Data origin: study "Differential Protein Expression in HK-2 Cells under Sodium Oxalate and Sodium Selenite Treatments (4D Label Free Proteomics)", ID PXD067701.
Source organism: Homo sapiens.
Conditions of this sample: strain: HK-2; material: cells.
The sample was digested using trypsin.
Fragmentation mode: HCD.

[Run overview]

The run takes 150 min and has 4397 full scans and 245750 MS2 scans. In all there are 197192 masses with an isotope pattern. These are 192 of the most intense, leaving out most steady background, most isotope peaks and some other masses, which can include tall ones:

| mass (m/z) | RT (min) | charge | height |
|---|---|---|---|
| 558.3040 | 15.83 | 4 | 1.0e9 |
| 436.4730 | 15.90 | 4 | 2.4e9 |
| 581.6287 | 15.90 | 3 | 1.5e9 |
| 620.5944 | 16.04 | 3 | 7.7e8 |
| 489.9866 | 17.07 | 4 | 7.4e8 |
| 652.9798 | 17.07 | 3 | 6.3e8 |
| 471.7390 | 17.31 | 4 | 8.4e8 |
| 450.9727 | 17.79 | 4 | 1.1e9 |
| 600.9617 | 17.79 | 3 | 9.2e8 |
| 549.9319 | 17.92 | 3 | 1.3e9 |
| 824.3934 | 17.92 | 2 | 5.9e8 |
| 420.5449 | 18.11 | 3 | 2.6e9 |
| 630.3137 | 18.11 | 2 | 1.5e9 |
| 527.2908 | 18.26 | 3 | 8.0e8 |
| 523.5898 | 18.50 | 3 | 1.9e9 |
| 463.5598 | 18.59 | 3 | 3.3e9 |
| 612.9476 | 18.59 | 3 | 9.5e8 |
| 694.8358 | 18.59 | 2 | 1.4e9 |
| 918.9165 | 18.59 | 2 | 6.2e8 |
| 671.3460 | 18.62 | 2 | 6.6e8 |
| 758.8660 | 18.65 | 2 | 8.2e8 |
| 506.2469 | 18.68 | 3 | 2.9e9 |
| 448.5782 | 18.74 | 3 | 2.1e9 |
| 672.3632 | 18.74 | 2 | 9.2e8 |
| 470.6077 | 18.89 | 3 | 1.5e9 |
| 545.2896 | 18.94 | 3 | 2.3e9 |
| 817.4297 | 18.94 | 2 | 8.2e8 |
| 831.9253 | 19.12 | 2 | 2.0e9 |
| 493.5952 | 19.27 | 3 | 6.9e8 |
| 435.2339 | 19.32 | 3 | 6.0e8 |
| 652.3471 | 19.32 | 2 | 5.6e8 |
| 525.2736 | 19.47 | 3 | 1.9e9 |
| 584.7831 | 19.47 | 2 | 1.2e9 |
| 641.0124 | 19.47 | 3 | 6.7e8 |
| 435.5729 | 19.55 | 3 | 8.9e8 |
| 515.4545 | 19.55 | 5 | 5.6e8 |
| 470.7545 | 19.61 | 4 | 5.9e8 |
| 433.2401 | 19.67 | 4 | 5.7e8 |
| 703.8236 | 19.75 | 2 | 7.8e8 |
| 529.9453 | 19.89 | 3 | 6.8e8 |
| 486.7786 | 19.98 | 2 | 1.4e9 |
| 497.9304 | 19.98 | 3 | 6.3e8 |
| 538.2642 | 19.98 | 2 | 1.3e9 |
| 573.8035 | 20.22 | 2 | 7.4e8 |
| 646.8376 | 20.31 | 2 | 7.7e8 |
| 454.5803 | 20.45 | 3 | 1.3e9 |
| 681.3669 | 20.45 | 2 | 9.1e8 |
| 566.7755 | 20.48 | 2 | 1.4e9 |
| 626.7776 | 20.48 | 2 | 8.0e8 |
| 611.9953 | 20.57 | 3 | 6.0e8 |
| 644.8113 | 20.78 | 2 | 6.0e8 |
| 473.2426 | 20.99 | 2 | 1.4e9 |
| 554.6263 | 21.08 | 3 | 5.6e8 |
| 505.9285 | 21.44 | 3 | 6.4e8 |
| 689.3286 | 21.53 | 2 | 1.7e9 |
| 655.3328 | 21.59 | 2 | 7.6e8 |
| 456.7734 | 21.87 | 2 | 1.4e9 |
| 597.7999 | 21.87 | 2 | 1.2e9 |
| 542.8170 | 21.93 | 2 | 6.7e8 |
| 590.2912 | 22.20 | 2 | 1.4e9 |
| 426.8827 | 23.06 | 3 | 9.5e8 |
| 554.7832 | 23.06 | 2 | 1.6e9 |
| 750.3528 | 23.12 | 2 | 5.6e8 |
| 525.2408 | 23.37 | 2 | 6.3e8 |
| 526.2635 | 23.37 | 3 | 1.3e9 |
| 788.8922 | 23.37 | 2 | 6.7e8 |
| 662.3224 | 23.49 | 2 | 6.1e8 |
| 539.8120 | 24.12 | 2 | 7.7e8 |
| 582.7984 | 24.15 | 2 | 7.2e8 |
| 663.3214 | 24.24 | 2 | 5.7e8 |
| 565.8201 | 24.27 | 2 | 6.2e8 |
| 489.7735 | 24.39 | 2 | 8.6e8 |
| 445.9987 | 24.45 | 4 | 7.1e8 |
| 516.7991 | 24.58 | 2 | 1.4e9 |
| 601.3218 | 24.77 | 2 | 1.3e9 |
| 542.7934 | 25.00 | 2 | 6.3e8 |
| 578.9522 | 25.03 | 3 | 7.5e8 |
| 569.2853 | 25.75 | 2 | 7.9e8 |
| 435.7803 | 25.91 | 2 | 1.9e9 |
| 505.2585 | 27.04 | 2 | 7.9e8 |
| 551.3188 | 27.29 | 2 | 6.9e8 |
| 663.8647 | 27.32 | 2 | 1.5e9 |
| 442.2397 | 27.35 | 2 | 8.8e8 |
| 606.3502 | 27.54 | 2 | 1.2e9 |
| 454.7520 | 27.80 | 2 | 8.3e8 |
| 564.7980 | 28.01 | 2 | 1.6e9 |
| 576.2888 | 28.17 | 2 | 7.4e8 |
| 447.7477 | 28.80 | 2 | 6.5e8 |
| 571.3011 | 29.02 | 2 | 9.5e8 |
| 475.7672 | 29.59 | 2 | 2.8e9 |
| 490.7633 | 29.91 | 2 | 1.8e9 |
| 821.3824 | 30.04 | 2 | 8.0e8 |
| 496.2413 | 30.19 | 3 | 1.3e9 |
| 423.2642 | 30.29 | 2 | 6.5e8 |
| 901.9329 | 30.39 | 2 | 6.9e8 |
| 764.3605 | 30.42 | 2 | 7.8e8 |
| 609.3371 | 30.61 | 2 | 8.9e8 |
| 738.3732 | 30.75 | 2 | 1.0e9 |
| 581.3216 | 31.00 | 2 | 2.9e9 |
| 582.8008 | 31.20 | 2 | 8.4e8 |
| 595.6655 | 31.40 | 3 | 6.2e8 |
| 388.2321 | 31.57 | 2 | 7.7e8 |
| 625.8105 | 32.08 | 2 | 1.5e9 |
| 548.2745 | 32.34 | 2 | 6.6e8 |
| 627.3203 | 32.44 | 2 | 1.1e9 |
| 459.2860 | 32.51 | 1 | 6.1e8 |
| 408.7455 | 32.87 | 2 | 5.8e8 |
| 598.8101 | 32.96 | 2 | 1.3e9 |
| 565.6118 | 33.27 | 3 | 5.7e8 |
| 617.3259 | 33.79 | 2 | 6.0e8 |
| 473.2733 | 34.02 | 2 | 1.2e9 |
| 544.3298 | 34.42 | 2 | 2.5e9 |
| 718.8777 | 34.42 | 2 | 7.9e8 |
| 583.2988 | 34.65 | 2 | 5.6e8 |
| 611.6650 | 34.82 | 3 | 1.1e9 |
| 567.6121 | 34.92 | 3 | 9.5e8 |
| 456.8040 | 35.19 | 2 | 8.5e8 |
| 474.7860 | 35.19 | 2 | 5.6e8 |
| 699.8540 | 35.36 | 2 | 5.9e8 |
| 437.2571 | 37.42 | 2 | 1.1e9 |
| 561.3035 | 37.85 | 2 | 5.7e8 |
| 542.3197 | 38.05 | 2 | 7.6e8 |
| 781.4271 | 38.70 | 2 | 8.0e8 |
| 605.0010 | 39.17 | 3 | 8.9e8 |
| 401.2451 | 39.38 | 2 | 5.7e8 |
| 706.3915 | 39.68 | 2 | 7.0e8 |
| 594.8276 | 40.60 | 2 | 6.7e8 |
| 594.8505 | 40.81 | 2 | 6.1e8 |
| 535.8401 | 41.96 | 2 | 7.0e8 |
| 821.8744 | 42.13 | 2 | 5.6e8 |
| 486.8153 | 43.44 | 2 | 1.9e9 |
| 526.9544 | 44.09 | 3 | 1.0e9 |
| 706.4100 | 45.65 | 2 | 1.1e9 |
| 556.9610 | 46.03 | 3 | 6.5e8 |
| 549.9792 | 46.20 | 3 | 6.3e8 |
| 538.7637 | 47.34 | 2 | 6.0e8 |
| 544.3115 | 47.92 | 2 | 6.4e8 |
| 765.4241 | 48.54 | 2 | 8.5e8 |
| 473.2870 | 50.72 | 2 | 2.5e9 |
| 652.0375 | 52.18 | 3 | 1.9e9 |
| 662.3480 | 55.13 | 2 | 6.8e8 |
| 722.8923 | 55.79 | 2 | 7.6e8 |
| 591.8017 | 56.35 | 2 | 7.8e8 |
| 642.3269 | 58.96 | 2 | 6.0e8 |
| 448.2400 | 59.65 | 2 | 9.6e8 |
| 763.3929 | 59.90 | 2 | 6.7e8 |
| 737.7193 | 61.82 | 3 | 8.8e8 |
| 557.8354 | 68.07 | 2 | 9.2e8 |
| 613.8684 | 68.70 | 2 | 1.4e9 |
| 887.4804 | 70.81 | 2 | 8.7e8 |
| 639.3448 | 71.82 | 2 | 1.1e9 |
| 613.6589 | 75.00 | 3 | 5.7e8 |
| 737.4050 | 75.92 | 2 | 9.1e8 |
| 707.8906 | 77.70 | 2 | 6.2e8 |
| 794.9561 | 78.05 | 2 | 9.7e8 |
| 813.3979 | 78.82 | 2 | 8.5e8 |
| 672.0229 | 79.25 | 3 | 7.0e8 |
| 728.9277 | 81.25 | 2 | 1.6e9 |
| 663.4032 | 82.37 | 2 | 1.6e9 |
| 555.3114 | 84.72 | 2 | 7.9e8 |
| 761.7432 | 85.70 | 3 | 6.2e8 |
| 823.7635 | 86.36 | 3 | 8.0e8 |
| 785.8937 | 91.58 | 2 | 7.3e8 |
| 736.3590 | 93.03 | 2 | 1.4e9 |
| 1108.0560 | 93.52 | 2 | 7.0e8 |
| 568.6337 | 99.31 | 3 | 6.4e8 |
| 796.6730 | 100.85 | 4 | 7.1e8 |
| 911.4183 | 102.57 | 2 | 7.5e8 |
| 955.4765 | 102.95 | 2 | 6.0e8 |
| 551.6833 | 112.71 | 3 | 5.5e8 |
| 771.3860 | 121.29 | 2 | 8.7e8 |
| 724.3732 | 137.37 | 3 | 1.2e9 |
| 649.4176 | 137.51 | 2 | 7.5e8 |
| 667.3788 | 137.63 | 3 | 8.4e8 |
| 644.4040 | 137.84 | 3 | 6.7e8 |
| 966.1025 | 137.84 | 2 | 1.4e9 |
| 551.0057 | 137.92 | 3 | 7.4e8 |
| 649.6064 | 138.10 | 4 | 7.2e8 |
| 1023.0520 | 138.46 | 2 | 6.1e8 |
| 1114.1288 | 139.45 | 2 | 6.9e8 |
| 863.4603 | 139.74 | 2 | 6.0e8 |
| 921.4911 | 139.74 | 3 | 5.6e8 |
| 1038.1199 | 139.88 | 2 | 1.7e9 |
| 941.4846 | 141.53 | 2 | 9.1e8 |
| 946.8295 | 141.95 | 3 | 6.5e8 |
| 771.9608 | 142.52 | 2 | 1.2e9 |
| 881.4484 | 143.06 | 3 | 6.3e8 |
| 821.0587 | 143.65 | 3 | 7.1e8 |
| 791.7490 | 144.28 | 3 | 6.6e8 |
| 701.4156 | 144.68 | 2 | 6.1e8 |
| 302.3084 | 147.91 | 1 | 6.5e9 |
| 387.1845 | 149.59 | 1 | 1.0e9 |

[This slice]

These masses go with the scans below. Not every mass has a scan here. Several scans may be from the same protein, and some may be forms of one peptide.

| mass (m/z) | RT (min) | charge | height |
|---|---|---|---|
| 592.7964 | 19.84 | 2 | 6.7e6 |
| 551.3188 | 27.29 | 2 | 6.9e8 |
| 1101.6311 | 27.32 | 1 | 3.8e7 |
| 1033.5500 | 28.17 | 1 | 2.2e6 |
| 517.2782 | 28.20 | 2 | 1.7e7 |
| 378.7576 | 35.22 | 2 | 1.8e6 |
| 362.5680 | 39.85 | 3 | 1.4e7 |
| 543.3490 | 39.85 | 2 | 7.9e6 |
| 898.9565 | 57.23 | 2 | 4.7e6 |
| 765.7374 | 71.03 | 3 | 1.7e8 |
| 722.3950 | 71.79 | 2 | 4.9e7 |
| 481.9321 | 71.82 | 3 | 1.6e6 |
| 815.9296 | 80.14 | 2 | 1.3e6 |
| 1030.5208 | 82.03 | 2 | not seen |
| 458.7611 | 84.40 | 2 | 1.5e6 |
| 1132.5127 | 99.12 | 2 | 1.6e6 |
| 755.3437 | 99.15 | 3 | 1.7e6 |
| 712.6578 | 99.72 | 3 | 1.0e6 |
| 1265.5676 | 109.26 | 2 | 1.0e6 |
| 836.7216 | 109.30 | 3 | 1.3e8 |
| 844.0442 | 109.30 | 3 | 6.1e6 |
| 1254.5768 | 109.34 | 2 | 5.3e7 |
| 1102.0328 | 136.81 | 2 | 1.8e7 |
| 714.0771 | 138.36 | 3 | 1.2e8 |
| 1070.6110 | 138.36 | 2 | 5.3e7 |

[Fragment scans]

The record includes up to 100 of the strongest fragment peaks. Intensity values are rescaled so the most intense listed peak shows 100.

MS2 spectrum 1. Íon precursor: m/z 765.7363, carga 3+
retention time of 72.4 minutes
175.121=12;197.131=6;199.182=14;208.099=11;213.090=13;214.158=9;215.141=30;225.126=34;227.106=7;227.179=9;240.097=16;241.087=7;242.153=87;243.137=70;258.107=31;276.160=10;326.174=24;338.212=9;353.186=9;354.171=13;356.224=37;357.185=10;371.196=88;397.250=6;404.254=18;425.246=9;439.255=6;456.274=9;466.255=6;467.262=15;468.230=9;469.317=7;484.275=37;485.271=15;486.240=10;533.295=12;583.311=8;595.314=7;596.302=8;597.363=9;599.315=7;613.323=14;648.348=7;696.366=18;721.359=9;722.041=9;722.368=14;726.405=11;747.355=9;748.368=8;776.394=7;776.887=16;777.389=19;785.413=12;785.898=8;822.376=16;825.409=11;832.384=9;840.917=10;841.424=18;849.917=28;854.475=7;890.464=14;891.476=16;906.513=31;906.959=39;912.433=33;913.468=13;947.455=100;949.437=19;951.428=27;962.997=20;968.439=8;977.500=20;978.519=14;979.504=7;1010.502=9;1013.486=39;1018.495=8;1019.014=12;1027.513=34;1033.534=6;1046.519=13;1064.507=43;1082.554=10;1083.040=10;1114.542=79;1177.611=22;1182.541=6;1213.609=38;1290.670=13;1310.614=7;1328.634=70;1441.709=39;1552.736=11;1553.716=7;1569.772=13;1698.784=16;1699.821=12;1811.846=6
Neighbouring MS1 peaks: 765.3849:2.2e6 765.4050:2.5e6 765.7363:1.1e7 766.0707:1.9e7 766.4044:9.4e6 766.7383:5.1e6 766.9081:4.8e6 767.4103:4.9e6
Fragment matches: [(276.16, "y2"), (404.25, "y3"), (533.30, "y4"), (696.37, "y5"), (825.41, "y6"), (912.43, "y7"), (1013.49, "y8"), (1114.54, "y9"), (1213.61, "y10"), (1328.63, "y11"), (1441.71, "y12"), (721.36, "y12^2"), (1569.77, "y13"), (1698.78, "y14"), (849.92, "y14^2"), (963.00, "y16^2"), (1027.51, "y17^2"), (242.15, "b2"), (371.20, "b3"), (484.28, "b4"), (597.36, "b5"), (726.41, "b6"), (854.48, "b7"), (1082.55, "b9"), (1010.50, "b17^2"), (1310.61, "y11-18"), (1552.74, "y13-17"), (776.39, "y13-18^2"), (776.89, "y13-17^2"), (840.92, "y14-18^2"), (1018.50, "y17-18^2"), (1019.01, "y17-17^2"), (1083.04, "y18-17^2"), (225.13, "b2-17"), (353.19, "b3-18"), (354.17, "b3-17"), (467.26, "b4-17"), (214.16, "a2"), (199.18, "int. II-28"), (215.14, "int. EI-28"), (227.18, "int. II"), (243.14, "int. EI"), (777.39, "y13-17^2+i"), (841.42, "y14-18^2+i")]
What it could be:
1. IQEIIEQLDVTTSEYEKEK: confident

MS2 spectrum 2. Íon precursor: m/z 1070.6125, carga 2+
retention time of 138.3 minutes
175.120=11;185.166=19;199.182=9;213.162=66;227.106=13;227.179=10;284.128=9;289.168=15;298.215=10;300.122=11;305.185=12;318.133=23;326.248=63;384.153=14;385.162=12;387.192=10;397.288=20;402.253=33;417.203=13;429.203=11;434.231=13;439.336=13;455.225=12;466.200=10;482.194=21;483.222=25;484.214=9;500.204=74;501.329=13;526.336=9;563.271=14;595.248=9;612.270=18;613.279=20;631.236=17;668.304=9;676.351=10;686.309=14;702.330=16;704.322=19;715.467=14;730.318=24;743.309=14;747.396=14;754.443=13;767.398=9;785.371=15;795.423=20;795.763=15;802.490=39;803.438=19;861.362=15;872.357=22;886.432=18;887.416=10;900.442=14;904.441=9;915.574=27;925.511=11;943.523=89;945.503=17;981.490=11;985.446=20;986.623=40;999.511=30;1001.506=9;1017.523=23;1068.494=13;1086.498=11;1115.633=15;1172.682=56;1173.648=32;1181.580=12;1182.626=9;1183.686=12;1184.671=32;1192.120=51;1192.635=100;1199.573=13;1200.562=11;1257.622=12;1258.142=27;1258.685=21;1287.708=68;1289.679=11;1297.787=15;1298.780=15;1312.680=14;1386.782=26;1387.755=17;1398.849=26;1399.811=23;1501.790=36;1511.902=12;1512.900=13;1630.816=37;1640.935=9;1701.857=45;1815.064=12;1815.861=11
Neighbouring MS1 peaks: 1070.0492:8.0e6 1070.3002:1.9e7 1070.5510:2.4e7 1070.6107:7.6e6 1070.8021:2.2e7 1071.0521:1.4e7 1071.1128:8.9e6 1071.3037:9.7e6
Fragment matches: [(175.12, "y1"), (289.17, "y2"), (402.25, "y3"), (501.33, "y4"), (715.47, "y6"), (802.49, "y7"), (915.57, "y8"), (986.62, "y9"), (1115.63, "y10"), (1172.68, "y11"), (1287.71, "y12"), (1386.78, "y13"), (1501.79, "y14"), (1630.82, "y15"), (1701.86, "y16"), (213.16, "b2"), (326.25, "b3"), (439.34, "b4"), (754.44, "b7"), (185.17, "a2"), (298.22, "int. IIA"), (397.29, "int. VIIA"), (429.20, "int. IAED")]
What it could be:
1. LVIIAEDVDGEALSTLVLNR: confident

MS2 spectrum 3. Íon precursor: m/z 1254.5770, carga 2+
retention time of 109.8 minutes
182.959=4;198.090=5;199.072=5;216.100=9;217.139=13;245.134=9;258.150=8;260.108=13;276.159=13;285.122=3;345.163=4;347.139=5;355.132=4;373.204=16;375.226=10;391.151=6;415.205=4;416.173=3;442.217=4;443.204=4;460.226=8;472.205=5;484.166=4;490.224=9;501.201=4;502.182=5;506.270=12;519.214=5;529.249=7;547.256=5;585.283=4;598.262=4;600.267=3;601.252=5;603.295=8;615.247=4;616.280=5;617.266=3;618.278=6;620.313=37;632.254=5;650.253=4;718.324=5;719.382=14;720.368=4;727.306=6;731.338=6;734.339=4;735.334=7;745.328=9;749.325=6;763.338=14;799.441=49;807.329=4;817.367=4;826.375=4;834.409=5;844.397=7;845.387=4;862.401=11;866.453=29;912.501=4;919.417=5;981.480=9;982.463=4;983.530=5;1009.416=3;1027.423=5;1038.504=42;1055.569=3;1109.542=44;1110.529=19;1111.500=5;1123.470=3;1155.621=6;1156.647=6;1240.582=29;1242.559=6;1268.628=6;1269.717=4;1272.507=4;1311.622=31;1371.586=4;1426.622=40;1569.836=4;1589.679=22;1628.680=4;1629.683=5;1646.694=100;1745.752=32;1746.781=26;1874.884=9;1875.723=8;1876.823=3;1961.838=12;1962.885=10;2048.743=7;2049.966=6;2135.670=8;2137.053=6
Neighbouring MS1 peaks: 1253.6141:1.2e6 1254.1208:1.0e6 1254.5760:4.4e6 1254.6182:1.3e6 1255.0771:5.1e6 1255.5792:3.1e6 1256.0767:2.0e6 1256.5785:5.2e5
Fragment matches: [(276.16, "y2"), (375.23, "y3"), (506.27, "y4"), (620.31, "y5"), (719.38, "y6"), (866.45, "y7"), (981.48, "y8"), (1038.50, "y9"), (1109.54, "y10"), (1240.58, "y11"), (1311.62, "y12"), (1426.62, "y13"), (245.13, "b2"), (460.23, "b4"), (547.26, "b5"), (763.34, "b7"), (862.40, "b8"), (919.42, "b9"), (258.15, "y2-18"), (603.30, "y5-17"), (1629.68, "y15-17"), (442.22, "b4-18"), (443.20, "b4-17"), (529.25, "b5-18"), (616.28, "b6-18"), (617.27, "b6-17"), (745.33, "b7-18"), (844.40, "b8-18"), (845.39, "b8-17"), (217.14, "a2"), (834.41, "a8"), (198.09, "int. QS-18"), (216.10, "int. QS"), (260.11, "int. MQ"), (345.16, "int. VNM"), (347.14, "int. MQS"), (391.15, "int. SSSE")]
What it could be:
1. IMQSSSEVGYDAMAGDFVNMVEK: confident

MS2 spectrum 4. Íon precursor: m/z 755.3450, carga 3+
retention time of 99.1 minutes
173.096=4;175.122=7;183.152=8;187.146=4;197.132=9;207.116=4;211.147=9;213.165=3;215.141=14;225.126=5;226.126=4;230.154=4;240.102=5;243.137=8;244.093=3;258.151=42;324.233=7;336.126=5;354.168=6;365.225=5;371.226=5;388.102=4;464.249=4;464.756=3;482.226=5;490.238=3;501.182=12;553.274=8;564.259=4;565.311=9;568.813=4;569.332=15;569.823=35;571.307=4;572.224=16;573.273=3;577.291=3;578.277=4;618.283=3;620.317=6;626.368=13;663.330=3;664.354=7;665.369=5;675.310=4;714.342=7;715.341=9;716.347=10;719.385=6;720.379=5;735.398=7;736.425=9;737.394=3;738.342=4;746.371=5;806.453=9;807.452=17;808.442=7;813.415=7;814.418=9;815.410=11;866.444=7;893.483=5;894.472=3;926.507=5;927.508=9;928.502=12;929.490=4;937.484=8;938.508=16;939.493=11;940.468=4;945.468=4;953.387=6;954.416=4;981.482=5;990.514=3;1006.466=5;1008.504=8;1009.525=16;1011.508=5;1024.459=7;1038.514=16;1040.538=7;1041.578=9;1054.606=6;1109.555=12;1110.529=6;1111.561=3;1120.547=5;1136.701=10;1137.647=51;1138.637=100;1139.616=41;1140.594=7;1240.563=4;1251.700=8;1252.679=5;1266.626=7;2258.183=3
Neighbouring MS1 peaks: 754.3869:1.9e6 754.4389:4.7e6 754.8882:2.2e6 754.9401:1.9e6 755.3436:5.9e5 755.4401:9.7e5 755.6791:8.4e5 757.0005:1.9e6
Against scan 3, the neutral mass is about 244.13 Da lighter. Shared peaks include scan 3's y5, y6, y7, y8, y9, y10 and y11. Moved by the same mass: that scan's b8 to 618.28 (b6 here).
Fragment matches: [(620.32, "y5"), (719.39, "y6"), (866.44, "y7"), (981.48, "y8"), (1038.51, "y9"), (1109.56, "y10"), (1240.56, "y11"), (618.28, "b6"), (675.31, "b7"), (953.39, "b9"), (258.15, "y2-18"), (482.23, "y8-18^2")]
What it could be:
1. QSSSEVGYDAMAGDFVNMVEK: probable

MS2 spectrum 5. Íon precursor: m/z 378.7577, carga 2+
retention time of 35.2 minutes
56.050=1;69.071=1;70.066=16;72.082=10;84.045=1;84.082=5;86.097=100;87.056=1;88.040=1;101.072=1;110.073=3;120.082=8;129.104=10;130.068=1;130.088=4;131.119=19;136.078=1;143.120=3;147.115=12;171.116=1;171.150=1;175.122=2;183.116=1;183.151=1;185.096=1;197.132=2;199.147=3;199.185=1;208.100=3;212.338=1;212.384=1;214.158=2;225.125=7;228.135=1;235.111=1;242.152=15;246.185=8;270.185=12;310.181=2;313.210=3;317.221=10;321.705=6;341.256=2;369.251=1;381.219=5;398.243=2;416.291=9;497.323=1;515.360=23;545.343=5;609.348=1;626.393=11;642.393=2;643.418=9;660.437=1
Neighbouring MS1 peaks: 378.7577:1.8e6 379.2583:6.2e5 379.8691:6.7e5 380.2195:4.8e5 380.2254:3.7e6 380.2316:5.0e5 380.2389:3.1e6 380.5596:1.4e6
Fragment matches: [(147.12, "y1"), (246.19, "y2"), (317.22, "y3"), (416.29, "y4"), (515.36, "y5"), (643.42, "y6"), (242.15, "b2"), (129.10, "y1-18"), (130.09, "y1-17"), (626.39, "y6-17"), (225.13, "b2-17"), (214.16, "a2"), (143.12, "int. VA-28"), (171.12, "int. VA"), (171.15, "int. VV-28"), (199.15, "int. VV"), (228.14, "int. QV"), (270.19, "int. VVA"), (369.25, "int. VVAV"), (398.24, "int. QVVA"), (72.08, "imm V"), (84.05, "imm Q-17"), (84.08, "imm K-17"), (86.10, "imm L/I"), (101.07, "imm Q")]
What it could be:
1. LQVVAVK: confident

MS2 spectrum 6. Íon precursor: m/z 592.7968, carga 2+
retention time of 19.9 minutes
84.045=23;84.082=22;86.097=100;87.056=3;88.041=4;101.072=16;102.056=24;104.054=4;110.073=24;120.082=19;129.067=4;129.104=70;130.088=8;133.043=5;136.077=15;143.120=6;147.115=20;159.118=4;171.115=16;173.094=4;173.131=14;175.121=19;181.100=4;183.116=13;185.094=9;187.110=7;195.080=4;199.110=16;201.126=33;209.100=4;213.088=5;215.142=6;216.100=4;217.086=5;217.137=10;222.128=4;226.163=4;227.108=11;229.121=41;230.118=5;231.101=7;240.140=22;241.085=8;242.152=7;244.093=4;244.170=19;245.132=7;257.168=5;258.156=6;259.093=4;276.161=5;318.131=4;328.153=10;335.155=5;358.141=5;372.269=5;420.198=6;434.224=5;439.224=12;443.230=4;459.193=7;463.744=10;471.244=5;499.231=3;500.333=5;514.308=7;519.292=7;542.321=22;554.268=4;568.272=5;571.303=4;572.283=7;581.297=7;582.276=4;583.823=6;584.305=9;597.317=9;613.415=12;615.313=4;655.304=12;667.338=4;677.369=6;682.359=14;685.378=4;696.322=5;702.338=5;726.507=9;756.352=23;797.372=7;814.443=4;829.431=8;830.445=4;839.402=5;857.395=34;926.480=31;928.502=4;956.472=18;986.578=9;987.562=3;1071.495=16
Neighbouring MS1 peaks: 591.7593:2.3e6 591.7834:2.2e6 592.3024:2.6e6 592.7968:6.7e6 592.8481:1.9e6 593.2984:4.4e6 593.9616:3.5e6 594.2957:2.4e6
Fragment matches: [(147.12, "y1"), (276.16, "y2"), (439.22, "y3"), (568.27, "y4"), (655.30, "y5"), (328.15, "y5^2"), (756.35, "y6"), (857.40, "y7"), (956.47, "y8"), (1071.50, "y9"), (229.12, "b2"), (129.10, "y1-18"), (130.09, "y1-17"), (839.40, "y7-18"), (420.20, "y7-18^2"), (201.13, "a2"), (318.13, "int. TSE"), (84.05, "imm E-18"), (84.08, "imm K-17"), (86.10, "imm L/I"), (88.04, "imm D"), (102.06, "imm E"), (136.08, "imm Y")]
What it could be:
1. LDVTTSEYEK: confident

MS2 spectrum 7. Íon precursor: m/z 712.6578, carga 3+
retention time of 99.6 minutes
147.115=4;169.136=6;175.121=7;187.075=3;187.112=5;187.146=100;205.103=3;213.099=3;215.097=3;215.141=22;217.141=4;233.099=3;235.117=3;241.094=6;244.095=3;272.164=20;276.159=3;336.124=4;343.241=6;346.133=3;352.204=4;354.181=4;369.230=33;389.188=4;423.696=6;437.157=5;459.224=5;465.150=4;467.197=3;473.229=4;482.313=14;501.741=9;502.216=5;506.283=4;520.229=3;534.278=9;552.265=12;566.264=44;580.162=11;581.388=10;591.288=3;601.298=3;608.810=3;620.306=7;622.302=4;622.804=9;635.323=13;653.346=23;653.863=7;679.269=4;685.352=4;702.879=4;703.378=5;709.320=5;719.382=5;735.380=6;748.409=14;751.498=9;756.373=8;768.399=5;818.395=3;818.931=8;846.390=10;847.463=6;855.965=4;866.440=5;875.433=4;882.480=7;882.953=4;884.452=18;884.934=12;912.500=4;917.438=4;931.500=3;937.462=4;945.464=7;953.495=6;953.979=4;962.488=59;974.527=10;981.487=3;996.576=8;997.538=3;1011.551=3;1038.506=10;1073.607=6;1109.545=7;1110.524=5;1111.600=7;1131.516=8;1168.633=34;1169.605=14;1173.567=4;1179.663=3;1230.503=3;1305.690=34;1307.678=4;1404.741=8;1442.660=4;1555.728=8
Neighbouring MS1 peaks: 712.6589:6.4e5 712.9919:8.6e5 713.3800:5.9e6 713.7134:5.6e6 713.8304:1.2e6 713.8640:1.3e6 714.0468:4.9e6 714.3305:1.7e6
Relative to scan 4, this peptide measures about 128.06 Da lighter. Recurring here: that scan's y5, y6, y8, y9 and y10.
Fragment matches: [(147.12, "y1"), (276.16, "y2"), (620.31, "y5"), (719.38, "y6"), (981.49, "y8"), (1038.51, "y9"), (1109.55, "y10"), (244.10, "b3-18")]
What it could be:
1. SSSEVGYDAMAGDFVNMVEK: likely

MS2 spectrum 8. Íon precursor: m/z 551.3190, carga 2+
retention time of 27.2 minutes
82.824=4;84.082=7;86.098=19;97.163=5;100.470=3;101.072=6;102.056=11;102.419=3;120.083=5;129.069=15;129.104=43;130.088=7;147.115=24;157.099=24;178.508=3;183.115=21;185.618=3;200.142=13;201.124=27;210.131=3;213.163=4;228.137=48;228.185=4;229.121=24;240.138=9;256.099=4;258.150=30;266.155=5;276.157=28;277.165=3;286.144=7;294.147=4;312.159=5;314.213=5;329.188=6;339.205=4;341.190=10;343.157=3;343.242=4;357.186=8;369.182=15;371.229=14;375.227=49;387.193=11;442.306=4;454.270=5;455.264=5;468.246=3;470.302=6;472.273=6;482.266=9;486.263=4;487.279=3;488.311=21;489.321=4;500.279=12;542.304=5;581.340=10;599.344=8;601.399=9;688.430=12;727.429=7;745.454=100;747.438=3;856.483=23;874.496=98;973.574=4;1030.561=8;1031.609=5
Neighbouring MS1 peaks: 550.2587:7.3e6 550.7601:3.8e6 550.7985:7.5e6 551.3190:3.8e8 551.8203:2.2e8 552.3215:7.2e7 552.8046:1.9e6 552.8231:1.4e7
Fragment matches: [(147.12, "y1"), (276.16, "y2"), (375.23, "y3"), (488.31, "y4"), (601.40, "y5"), (688.43, "y6"), (745.45, "y7"), (874.50, "y8"), (973.57, "y9"), (487.28, "y9^2"), (129.07, "b2"), (228.14, "b3"), (357.19, "b4"), (129.10, "y1-18"), (130.09, "y1-17"), (258.15, "y2-18"), (470.30, "y4-18"), (856.48, "y8-18"), (101.07, "a2"), (200.14, "a3"), (542.30, "p-18^2"), (157.10, "int. GV"), (183.12, "int. SL-18"), (201.12, "int. SL"), (213.16, "int. IV"), (229.12, "int. VE"), (286.14, "int. GVE"), (371.23, "int. GSLI"), (387.19, "int. EGSL"), (84.08, "imm K-17"), (86.10, "imm L/I"), (102.06, "imm E")]
What it could be:
1. AGVEGSLIVEK: confident

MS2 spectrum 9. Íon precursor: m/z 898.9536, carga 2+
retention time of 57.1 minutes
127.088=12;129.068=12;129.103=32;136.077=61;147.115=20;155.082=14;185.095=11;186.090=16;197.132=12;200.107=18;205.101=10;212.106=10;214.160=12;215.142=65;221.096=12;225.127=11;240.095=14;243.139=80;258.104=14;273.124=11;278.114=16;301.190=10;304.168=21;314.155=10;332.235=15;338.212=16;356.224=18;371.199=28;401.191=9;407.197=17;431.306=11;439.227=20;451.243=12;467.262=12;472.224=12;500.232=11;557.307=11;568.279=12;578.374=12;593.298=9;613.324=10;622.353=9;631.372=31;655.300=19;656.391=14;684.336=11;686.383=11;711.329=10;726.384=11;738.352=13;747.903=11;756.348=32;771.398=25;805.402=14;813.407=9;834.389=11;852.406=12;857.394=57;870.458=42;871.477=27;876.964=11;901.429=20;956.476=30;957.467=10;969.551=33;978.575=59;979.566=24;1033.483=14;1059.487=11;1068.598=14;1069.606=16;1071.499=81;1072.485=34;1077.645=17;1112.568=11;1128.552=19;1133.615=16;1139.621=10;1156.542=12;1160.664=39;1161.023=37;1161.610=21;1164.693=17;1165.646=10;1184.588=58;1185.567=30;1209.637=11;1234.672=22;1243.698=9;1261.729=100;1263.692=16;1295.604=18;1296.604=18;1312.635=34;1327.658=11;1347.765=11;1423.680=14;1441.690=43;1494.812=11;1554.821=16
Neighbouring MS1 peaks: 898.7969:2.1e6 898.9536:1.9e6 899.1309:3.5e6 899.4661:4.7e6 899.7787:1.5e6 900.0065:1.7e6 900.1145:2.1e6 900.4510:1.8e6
Against scan 6, this peptide measures about 612.31 Da heavier. Recurring here: scan 6's y1, y3, y4, y5, y6, y7, y8 and y9.
Fragment matches: [(147.12, "y1"), (439.23, "y3"), (568.28, "y4"), (655.30, "y5"), (756.35, "y6"), (857.39, "y7"), (956.48, "y8"), (1071.50, "y9"), (1184.59, "y10"), (1312.64, "y11"), (1441.69, "y12"), (243.14, "b2"), (356.22, "b3"), (613.32, "b5"), (129.10, "y1-18"), (738.35, "y6-18"), (1295.60, "y11-17"), (1423.68, "y12-18"), (225.13, "b2-18"), (338.21, "b3-18"), (467.26, "b4-18"), (215.14, "a2"), (371.20, "int. IEQ"), (136.08, "imm Y"), (1296.60, "y11-17+i")]
What it could be:
1. EIIEQLDVTTSEYEK: confident

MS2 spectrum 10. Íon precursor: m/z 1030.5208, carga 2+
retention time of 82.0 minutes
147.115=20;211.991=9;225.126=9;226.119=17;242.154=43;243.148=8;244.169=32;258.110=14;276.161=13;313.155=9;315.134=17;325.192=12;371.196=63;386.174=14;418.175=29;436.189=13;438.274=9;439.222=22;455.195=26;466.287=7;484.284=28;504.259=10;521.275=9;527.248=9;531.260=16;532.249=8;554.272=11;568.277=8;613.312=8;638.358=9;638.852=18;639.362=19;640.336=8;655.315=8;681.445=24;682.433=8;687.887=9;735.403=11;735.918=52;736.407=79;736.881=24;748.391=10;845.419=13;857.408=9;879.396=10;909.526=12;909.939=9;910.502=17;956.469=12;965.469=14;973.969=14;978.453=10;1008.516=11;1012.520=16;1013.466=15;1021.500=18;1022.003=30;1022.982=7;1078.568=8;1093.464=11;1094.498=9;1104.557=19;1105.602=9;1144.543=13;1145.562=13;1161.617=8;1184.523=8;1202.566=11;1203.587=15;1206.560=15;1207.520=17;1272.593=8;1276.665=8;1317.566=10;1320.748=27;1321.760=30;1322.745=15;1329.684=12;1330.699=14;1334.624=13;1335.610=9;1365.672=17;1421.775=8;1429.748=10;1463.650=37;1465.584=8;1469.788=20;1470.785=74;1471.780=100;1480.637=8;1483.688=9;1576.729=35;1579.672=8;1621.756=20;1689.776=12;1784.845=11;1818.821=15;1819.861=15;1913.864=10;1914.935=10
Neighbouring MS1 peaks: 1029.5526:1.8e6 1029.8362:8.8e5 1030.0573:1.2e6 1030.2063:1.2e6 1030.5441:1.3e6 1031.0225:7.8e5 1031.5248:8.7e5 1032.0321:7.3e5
Against scan 1, this peptide measures about 235.16 Da lighter. Shared peaks include scan 1's b2, b3, b4 and y2. Moved by the same mass: that scan's y10 to 978.45 (y8 here), y11 to 1093.46 (y9 here), y12 to 1206.56 (y10 here), y13 to 1334.62 (y11 here), y14 to 1463.65 (y12 here).
Fragment matches: [(147.12, "y1"), (276.16, "y2"), (439.22, "y3"), (978.45, "y8"), (1093.46, "y9"), (1206.56, "y10"), (1334.62, "y11"), (1463.65, "y12"), (1576.73, "y13"), (845.42, "y14^2"), (909.94, "y15^2"), (973.97, "y16^2"), (242.15, "b2"), (371.20, "b3"), (484.28, "b4"), (1470.79, "b13"), (1784.85, "b15"), (1913.86, "b16"), (1317.57, "y11-17"), (965.47, "y16-17^2"), (225.13, "b2-17"), (1021.50, "p-18^2"), (1022.00, "p-17^2"), (1471.78, "b13+i")]
What it could be:
1. IQEIIEQLDVTTSEYEK with a sodium ion in place of a proton (+21.982 Da) (unlocalised): probable

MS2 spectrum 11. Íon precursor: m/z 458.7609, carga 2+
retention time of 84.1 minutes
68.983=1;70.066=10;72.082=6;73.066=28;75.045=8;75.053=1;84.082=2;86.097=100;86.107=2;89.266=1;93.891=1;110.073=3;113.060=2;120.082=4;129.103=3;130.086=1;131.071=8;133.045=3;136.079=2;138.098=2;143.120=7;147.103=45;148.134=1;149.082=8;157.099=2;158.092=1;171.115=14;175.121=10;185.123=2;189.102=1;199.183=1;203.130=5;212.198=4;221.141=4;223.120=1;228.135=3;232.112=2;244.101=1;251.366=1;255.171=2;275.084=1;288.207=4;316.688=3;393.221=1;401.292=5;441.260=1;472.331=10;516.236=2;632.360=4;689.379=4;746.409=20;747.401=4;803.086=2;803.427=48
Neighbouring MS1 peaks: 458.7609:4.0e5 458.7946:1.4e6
Fragment matches: [(175.12, "y1"), (288.21, "y2"), (401.29, "y3"), (472.33, "y4"), (632.36, "y5"), (316.69, "y5^2"), (689.38, "y6"), (746.41, "y7"), (803.43, "y8"), (171.12, "b2"), (228.14, "b3"), (516.24, "b6"), (158.09, "y1-17"), (143.12, "a2"), (275.08, "int. GGC[Carbamidomethyl]"), (86.10, "imm L/I"), (133.05, "imm C(cam)")]
What it could be:
1. LGGGC[Carbamidomethyl]ALLR: confident

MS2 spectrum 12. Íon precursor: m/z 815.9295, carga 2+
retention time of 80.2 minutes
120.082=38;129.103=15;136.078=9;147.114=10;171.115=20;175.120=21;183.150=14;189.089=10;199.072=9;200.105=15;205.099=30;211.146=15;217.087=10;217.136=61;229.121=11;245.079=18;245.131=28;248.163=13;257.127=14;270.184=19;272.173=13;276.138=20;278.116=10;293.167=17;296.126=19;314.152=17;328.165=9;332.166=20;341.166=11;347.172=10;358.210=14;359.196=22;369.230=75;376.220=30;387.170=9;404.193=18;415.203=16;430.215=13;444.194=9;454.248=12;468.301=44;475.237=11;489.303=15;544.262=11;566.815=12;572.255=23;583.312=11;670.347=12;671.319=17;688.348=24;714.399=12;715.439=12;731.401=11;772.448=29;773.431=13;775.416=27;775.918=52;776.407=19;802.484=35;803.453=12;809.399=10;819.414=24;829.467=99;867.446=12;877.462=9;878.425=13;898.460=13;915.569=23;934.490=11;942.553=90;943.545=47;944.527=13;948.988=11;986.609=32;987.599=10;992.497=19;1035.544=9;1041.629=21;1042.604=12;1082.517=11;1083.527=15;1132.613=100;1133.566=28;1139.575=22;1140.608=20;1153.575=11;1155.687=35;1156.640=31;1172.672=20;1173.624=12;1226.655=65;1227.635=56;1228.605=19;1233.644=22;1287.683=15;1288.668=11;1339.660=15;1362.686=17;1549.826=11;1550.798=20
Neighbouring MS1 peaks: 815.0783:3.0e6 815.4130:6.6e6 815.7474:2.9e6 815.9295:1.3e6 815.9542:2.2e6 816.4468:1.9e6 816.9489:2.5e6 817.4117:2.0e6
Relative to scan 2, this peptide measures about 509.37 Da lighter. Recurring here: that scan's y1, y7, y8, y9 and y11. Shifted by that mass: scan 2's b7 to 245.08 (b2 here).
Fragment matches: [(175.12, "y1"), (802.48, "y7"), (915.57, "y8"), (986.61, "y9"), (1172.67, "y11"), (245.08, "b2")]
What it could be:
1. EDVDGEALSTLVLNR: probable

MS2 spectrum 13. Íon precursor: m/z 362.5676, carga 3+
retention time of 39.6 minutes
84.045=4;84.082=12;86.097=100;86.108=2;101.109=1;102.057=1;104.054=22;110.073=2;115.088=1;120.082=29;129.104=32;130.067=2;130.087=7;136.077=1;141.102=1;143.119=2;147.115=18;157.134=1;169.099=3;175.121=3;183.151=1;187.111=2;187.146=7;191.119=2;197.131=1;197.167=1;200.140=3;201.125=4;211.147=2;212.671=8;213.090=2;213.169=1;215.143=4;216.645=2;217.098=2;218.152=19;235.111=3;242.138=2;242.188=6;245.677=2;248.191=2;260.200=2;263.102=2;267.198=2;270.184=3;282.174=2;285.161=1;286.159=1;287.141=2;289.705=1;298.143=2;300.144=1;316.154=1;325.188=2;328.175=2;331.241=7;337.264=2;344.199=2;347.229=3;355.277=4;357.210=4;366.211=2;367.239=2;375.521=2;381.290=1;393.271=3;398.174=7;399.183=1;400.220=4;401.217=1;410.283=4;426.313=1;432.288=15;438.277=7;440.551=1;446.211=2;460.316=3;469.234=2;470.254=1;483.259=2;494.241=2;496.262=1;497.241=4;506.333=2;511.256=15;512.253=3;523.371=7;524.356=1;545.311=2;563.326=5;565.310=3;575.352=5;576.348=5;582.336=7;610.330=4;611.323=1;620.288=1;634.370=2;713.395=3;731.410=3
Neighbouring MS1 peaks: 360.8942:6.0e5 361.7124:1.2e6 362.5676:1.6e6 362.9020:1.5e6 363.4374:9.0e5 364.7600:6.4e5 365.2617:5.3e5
Fragment matches: [(147.12, "y1"), (218.15, "y2"), (331.24, "y3"), (432.29, "y4"), (216.65, "y4^2"), (563.33, "y5"), (634.37, "y6"), (731.41, "y7"), (366.21, "y7^2"), (282.17, "y8^3"), (242.19, "b2"), (355.28, "b3"), (523.37, "b5"), (129.10, "y1-18"), (130.09, "y1-17"), (200.14, "y2-18"), (201.13, "y2-17"), (545.31, "y5-18"), (713.40, "y7-18"), (357.21, "y7-18^2"), (337.26, "b3-18"), (506.33, "b5-17"), (141.10, "int. PA-28"), (169.10, "int. PA"), (183.15, "int. IP-28"), (187.15, "int. TI-28"), (197.13, "int. TI-18"), (211.15, "int. IP"), (215.14, "int. TI"), (410.28, "int. KIPA"), (84.08, "imm K-17"), (86.10, "imm L/I"), (101.11, "imm K"), (104.05, "imm M")]
What it could be:
1. LKIPAMTIAK: confident

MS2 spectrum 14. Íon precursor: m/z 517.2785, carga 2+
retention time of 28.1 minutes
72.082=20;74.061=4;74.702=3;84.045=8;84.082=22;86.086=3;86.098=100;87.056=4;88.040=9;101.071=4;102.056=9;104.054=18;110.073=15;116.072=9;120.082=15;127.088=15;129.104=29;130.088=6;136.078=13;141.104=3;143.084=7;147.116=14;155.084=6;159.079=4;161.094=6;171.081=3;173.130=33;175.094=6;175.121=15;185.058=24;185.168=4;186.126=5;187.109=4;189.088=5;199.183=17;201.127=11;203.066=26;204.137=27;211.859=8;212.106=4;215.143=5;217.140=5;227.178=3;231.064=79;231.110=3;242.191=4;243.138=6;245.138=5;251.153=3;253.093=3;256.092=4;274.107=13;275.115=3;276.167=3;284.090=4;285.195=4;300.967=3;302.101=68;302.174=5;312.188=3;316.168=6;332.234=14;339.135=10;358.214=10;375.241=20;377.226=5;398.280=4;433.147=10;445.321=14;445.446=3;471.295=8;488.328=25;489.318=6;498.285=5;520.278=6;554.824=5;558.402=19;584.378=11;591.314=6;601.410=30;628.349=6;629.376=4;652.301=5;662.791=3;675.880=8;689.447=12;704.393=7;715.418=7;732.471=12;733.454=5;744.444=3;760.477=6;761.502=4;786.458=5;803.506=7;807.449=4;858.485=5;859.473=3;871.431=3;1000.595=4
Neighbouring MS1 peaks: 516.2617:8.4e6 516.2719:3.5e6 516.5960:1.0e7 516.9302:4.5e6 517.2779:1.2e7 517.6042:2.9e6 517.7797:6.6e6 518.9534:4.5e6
Fragment matches: [(147.12, "y1"), (204.14, "y2"), (375.24, "y3"), (488.33, "y4"), (601.41, "y5"), (803.51, "y7"), (231.06, "b2"), (302.10, "b3"), (433.15, "b4"), (129.10, "y1-18"), (130.09, "y1-17"), (186.13, "y2-18"), (187.11, "y2-17"), (358.21, "y3-17"), (471.30, "y4-17"), (584.38, "y5-17"), (715.42, "y6-17"), (786.46, "y7-17"), (284.09, "b3-18"), (88.04, "a1"), (203.07, "a2"), (274.11, "a3"), (199.18, "int. LL-28"), (217.14, "int. ML-28"), (227.18, "int. LL"), (245.14, "int. ML"), (285.20, "int. LK[Carbamyl]"), (398.28, "int. LLK[Carbamyl]"), (84.08, "imm K-17"), (86.10, "imm L/I"), (104.05, "imm M")]
What it could be:
1. DDAMLLK[Carbamyl]GK: probable

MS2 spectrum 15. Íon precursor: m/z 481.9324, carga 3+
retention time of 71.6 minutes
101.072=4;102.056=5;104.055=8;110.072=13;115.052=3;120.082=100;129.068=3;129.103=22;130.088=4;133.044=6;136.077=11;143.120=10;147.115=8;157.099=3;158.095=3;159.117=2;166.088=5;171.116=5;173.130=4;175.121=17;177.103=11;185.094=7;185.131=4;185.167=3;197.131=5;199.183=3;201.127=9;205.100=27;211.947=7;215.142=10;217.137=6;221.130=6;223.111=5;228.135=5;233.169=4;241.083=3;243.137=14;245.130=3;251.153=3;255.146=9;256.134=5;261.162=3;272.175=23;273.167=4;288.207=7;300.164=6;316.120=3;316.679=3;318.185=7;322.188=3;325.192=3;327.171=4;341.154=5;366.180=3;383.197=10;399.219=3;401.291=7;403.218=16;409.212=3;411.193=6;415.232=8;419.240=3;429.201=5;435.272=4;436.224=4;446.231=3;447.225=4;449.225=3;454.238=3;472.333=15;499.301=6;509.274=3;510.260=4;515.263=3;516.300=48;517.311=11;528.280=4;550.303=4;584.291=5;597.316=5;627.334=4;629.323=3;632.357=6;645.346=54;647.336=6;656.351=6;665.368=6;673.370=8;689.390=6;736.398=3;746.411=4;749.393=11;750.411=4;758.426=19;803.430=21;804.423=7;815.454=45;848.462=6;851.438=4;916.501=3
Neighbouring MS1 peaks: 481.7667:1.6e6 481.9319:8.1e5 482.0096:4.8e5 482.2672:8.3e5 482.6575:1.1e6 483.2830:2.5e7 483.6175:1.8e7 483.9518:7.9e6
Against scan 11, the neutral mass is about 527.27 Da heavier. Recurring here: that scan's y2, y3, y4, y5, y5^2, y6, y7 and y8.
Fragment matches: [(175.12, "y1"), (288.21, "y2"), (401.29, "y3"), (472.33, "y4"), (632.36, "y5"), (316.68, "y5^2"), (689.39, "y6"), (746.41, "y7"), (803.43, "y8"), (916.50, "y9"), (316.12, "b3"), (429.20, "b4"), (528.28, "b5"), (158.10, "y1-17"), (241.08, "b2-18"), (411.19, "b4-18"), (510.26, "b5-18"), (102.06, "a1"), (133.04, "imm C(cam)")]
What it could be:
1. EEGIVLGGGC[Carbamidomethyl]ALLR: probable

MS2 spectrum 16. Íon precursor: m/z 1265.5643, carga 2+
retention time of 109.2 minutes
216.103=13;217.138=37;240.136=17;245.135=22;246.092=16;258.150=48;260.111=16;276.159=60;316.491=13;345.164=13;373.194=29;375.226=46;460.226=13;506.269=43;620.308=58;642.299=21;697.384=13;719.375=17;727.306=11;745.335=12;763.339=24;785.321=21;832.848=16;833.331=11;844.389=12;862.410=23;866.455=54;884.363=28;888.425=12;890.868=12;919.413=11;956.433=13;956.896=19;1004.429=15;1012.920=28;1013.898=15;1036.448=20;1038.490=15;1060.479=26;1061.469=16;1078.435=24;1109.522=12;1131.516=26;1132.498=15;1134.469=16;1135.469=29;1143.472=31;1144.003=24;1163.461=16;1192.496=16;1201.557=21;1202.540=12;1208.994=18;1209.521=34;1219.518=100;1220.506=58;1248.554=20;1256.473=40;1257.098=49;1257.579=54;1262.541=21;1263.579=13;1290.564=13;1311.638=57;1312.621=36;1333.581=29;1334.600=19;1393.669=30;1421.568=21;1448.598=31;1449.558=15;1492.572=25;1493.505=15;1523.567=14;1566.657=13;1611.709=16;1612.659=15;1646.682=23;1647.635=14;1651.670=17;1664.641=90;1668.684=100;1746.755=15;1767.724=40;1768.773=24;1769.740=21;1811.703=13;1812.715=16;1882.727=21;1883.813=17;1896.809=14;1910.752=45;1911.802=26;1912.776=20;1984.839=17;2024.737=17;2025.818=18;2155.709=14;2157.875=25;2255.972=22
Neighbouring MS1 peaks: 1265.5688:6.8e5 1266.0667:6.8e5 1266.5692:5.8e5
Relative to scan 3, the neutral mass is about 21.97 Da heavier. Recurring here: scan 3's b8, b9, y2, y3, y4, y5, y6 and y7. Moved by the same mass: scan 3's y9 to 1060.48, y10 to 1131.52, y11 to 1262.54, y12 to 1333.58, y13 to 1448.60.
Fragment matches: [(276.16, "y2"), (375.23, "y3"), (506.27, "y4"), (620.31, "y5"), (719.38, "y6"), (866.46, "y7"), (1060.48, "y9"), (1131.52, "y10"), (1262.54, "y11"), (1333.58, "y12"), (1448.60, "y13"), (1611.71, "y14"), (1668.68, "y15"), (1896.81, "y17"), (2157.88, "y20"), (1143.47, "y21^2"), (1208.99, "y22^2"), (245.14, "b2"), (373.19, "b3"), (460.23, "b4"), (763.34, "b7"), (862.41, "b8"), (919.41, "b9"), (1664.64, "b16"), (1811.70, "b17"), (258.15, "y2-18"), (1651.67, "y15-17"), (1134.47, "y21-18^2"), (844.39, "b8-18"), (1647.64, "b16-17"), (217.14, "a2"), (1812.72, "b17+i")]
What it could be:
1. IMQSSSEVGYDAMAGDFVNMVEK, carrying a sodium ion in place of a proton (+21.982 Da) at an undetermined site: probable

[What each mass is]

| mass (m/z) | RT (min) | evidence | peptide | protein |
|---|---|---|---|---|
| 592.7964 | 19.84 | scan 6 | LDVTTSEYEK | HSPD1 |
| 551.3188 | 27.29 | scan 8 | AGVEGSLIVEK | HSPD1 |
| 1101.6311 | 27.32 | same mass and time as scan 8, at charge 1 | AGVEGSLIVEK | HSPD1 |
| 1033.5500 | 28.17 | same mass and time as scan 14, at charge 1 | DDAMLLK[Carbamyl]GK | HSPD1 |
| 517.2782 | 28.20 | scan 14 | DDAMLLK[Carbamyl]GK | HSPD1 |
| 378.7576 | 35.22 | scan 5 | LQVVAVK | HSPD1 (or a close relative) |
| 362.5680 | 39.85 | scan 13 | LKIPAMTIAK | HSPD1 |
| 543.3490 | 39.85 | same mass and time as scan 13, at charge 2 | LKIPAMTIAK | HSPD1 |
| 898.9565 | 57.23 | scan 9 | EIIEQLDVTTSEYEK | HSPD1 |
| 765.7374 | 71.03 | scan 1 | IQEIIEQLDVTTSEYEKEK | HSPD1 |
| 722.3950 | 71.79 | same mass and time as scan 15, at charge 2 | EEGIVLGGGC[Carbamidomethyl]ALLR | HSPD1 |
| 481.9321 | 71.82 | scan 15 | EEGIVLGGGC[Carbamidomethyl]ALLR | HSPD1 |
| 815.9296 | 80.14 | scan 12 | EDVDGEALSTLVLNR | HSPD1 |
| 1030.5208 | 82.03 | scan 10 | IQEIIEQLDVTTSEYEK, carrying a sodium ion in place of a proton (+21.982 Da) at an undetermined site | HSPD1 |
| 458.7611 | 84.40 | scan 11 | LGGGC[Carbamidomethyl]ALLR | HSPD1 |
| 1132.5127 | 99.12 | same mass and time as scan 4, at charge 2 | QSSSEVGYDAMAGDFVNMVEK | HSPD1 |
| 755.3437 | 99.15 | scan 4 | QSSSEVGYDAMAGDFVNMVEK | HSPD1 |
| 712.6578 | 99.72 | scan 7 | SSSEVGYDAMAGDFVNMVEK (uncertain) | HSPD1, if the peptide is right |
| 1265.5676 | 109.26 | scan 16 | IMQSSSEVGYDAMAGDFVNMVEK + a sodium ion in place of a proton (+21.982 Da) (site open) | HSPD1 |
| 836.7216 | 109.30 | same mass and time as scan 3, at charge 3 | IMQSSSEVGYDAMAGDFVNMVEK | HSPD1 |
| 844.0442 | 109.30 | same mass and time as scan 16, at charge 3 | IMQSSSEVGYDAMAGDFVNMVEK plus a sodium ion in place of a proton (+21.982 Da), site not determined | HSPD1 |
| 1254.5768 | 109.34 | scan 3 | IMQSSSEVGYDAMAGDFVNMVEK | HSPD1 |
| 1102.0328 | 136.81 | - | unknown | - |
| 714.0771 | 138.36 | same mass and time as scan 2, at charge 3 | LVIIAEDVDGEALSTLVLNR | HSPD1 |
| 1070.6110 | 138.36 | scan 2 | LVIIAEDVDGEALSTLVLNR | HSPD1 |

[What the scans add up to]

- Scans 1, 2, 3, 4, 5, 6, 8, 9, 10, 11, 12, 13, 14, 15 and 16: 14 peptides of 60 kDa heat shock protein, mitochondrial (HSPD1, P10809). These scans cover residues 271-290, 295-301, 353-361, 371-389, 433-446, 472-481 and 483-516 of its 573 residues. 1 of the peptides could also come from a close relative. Scan 7 may belong here too.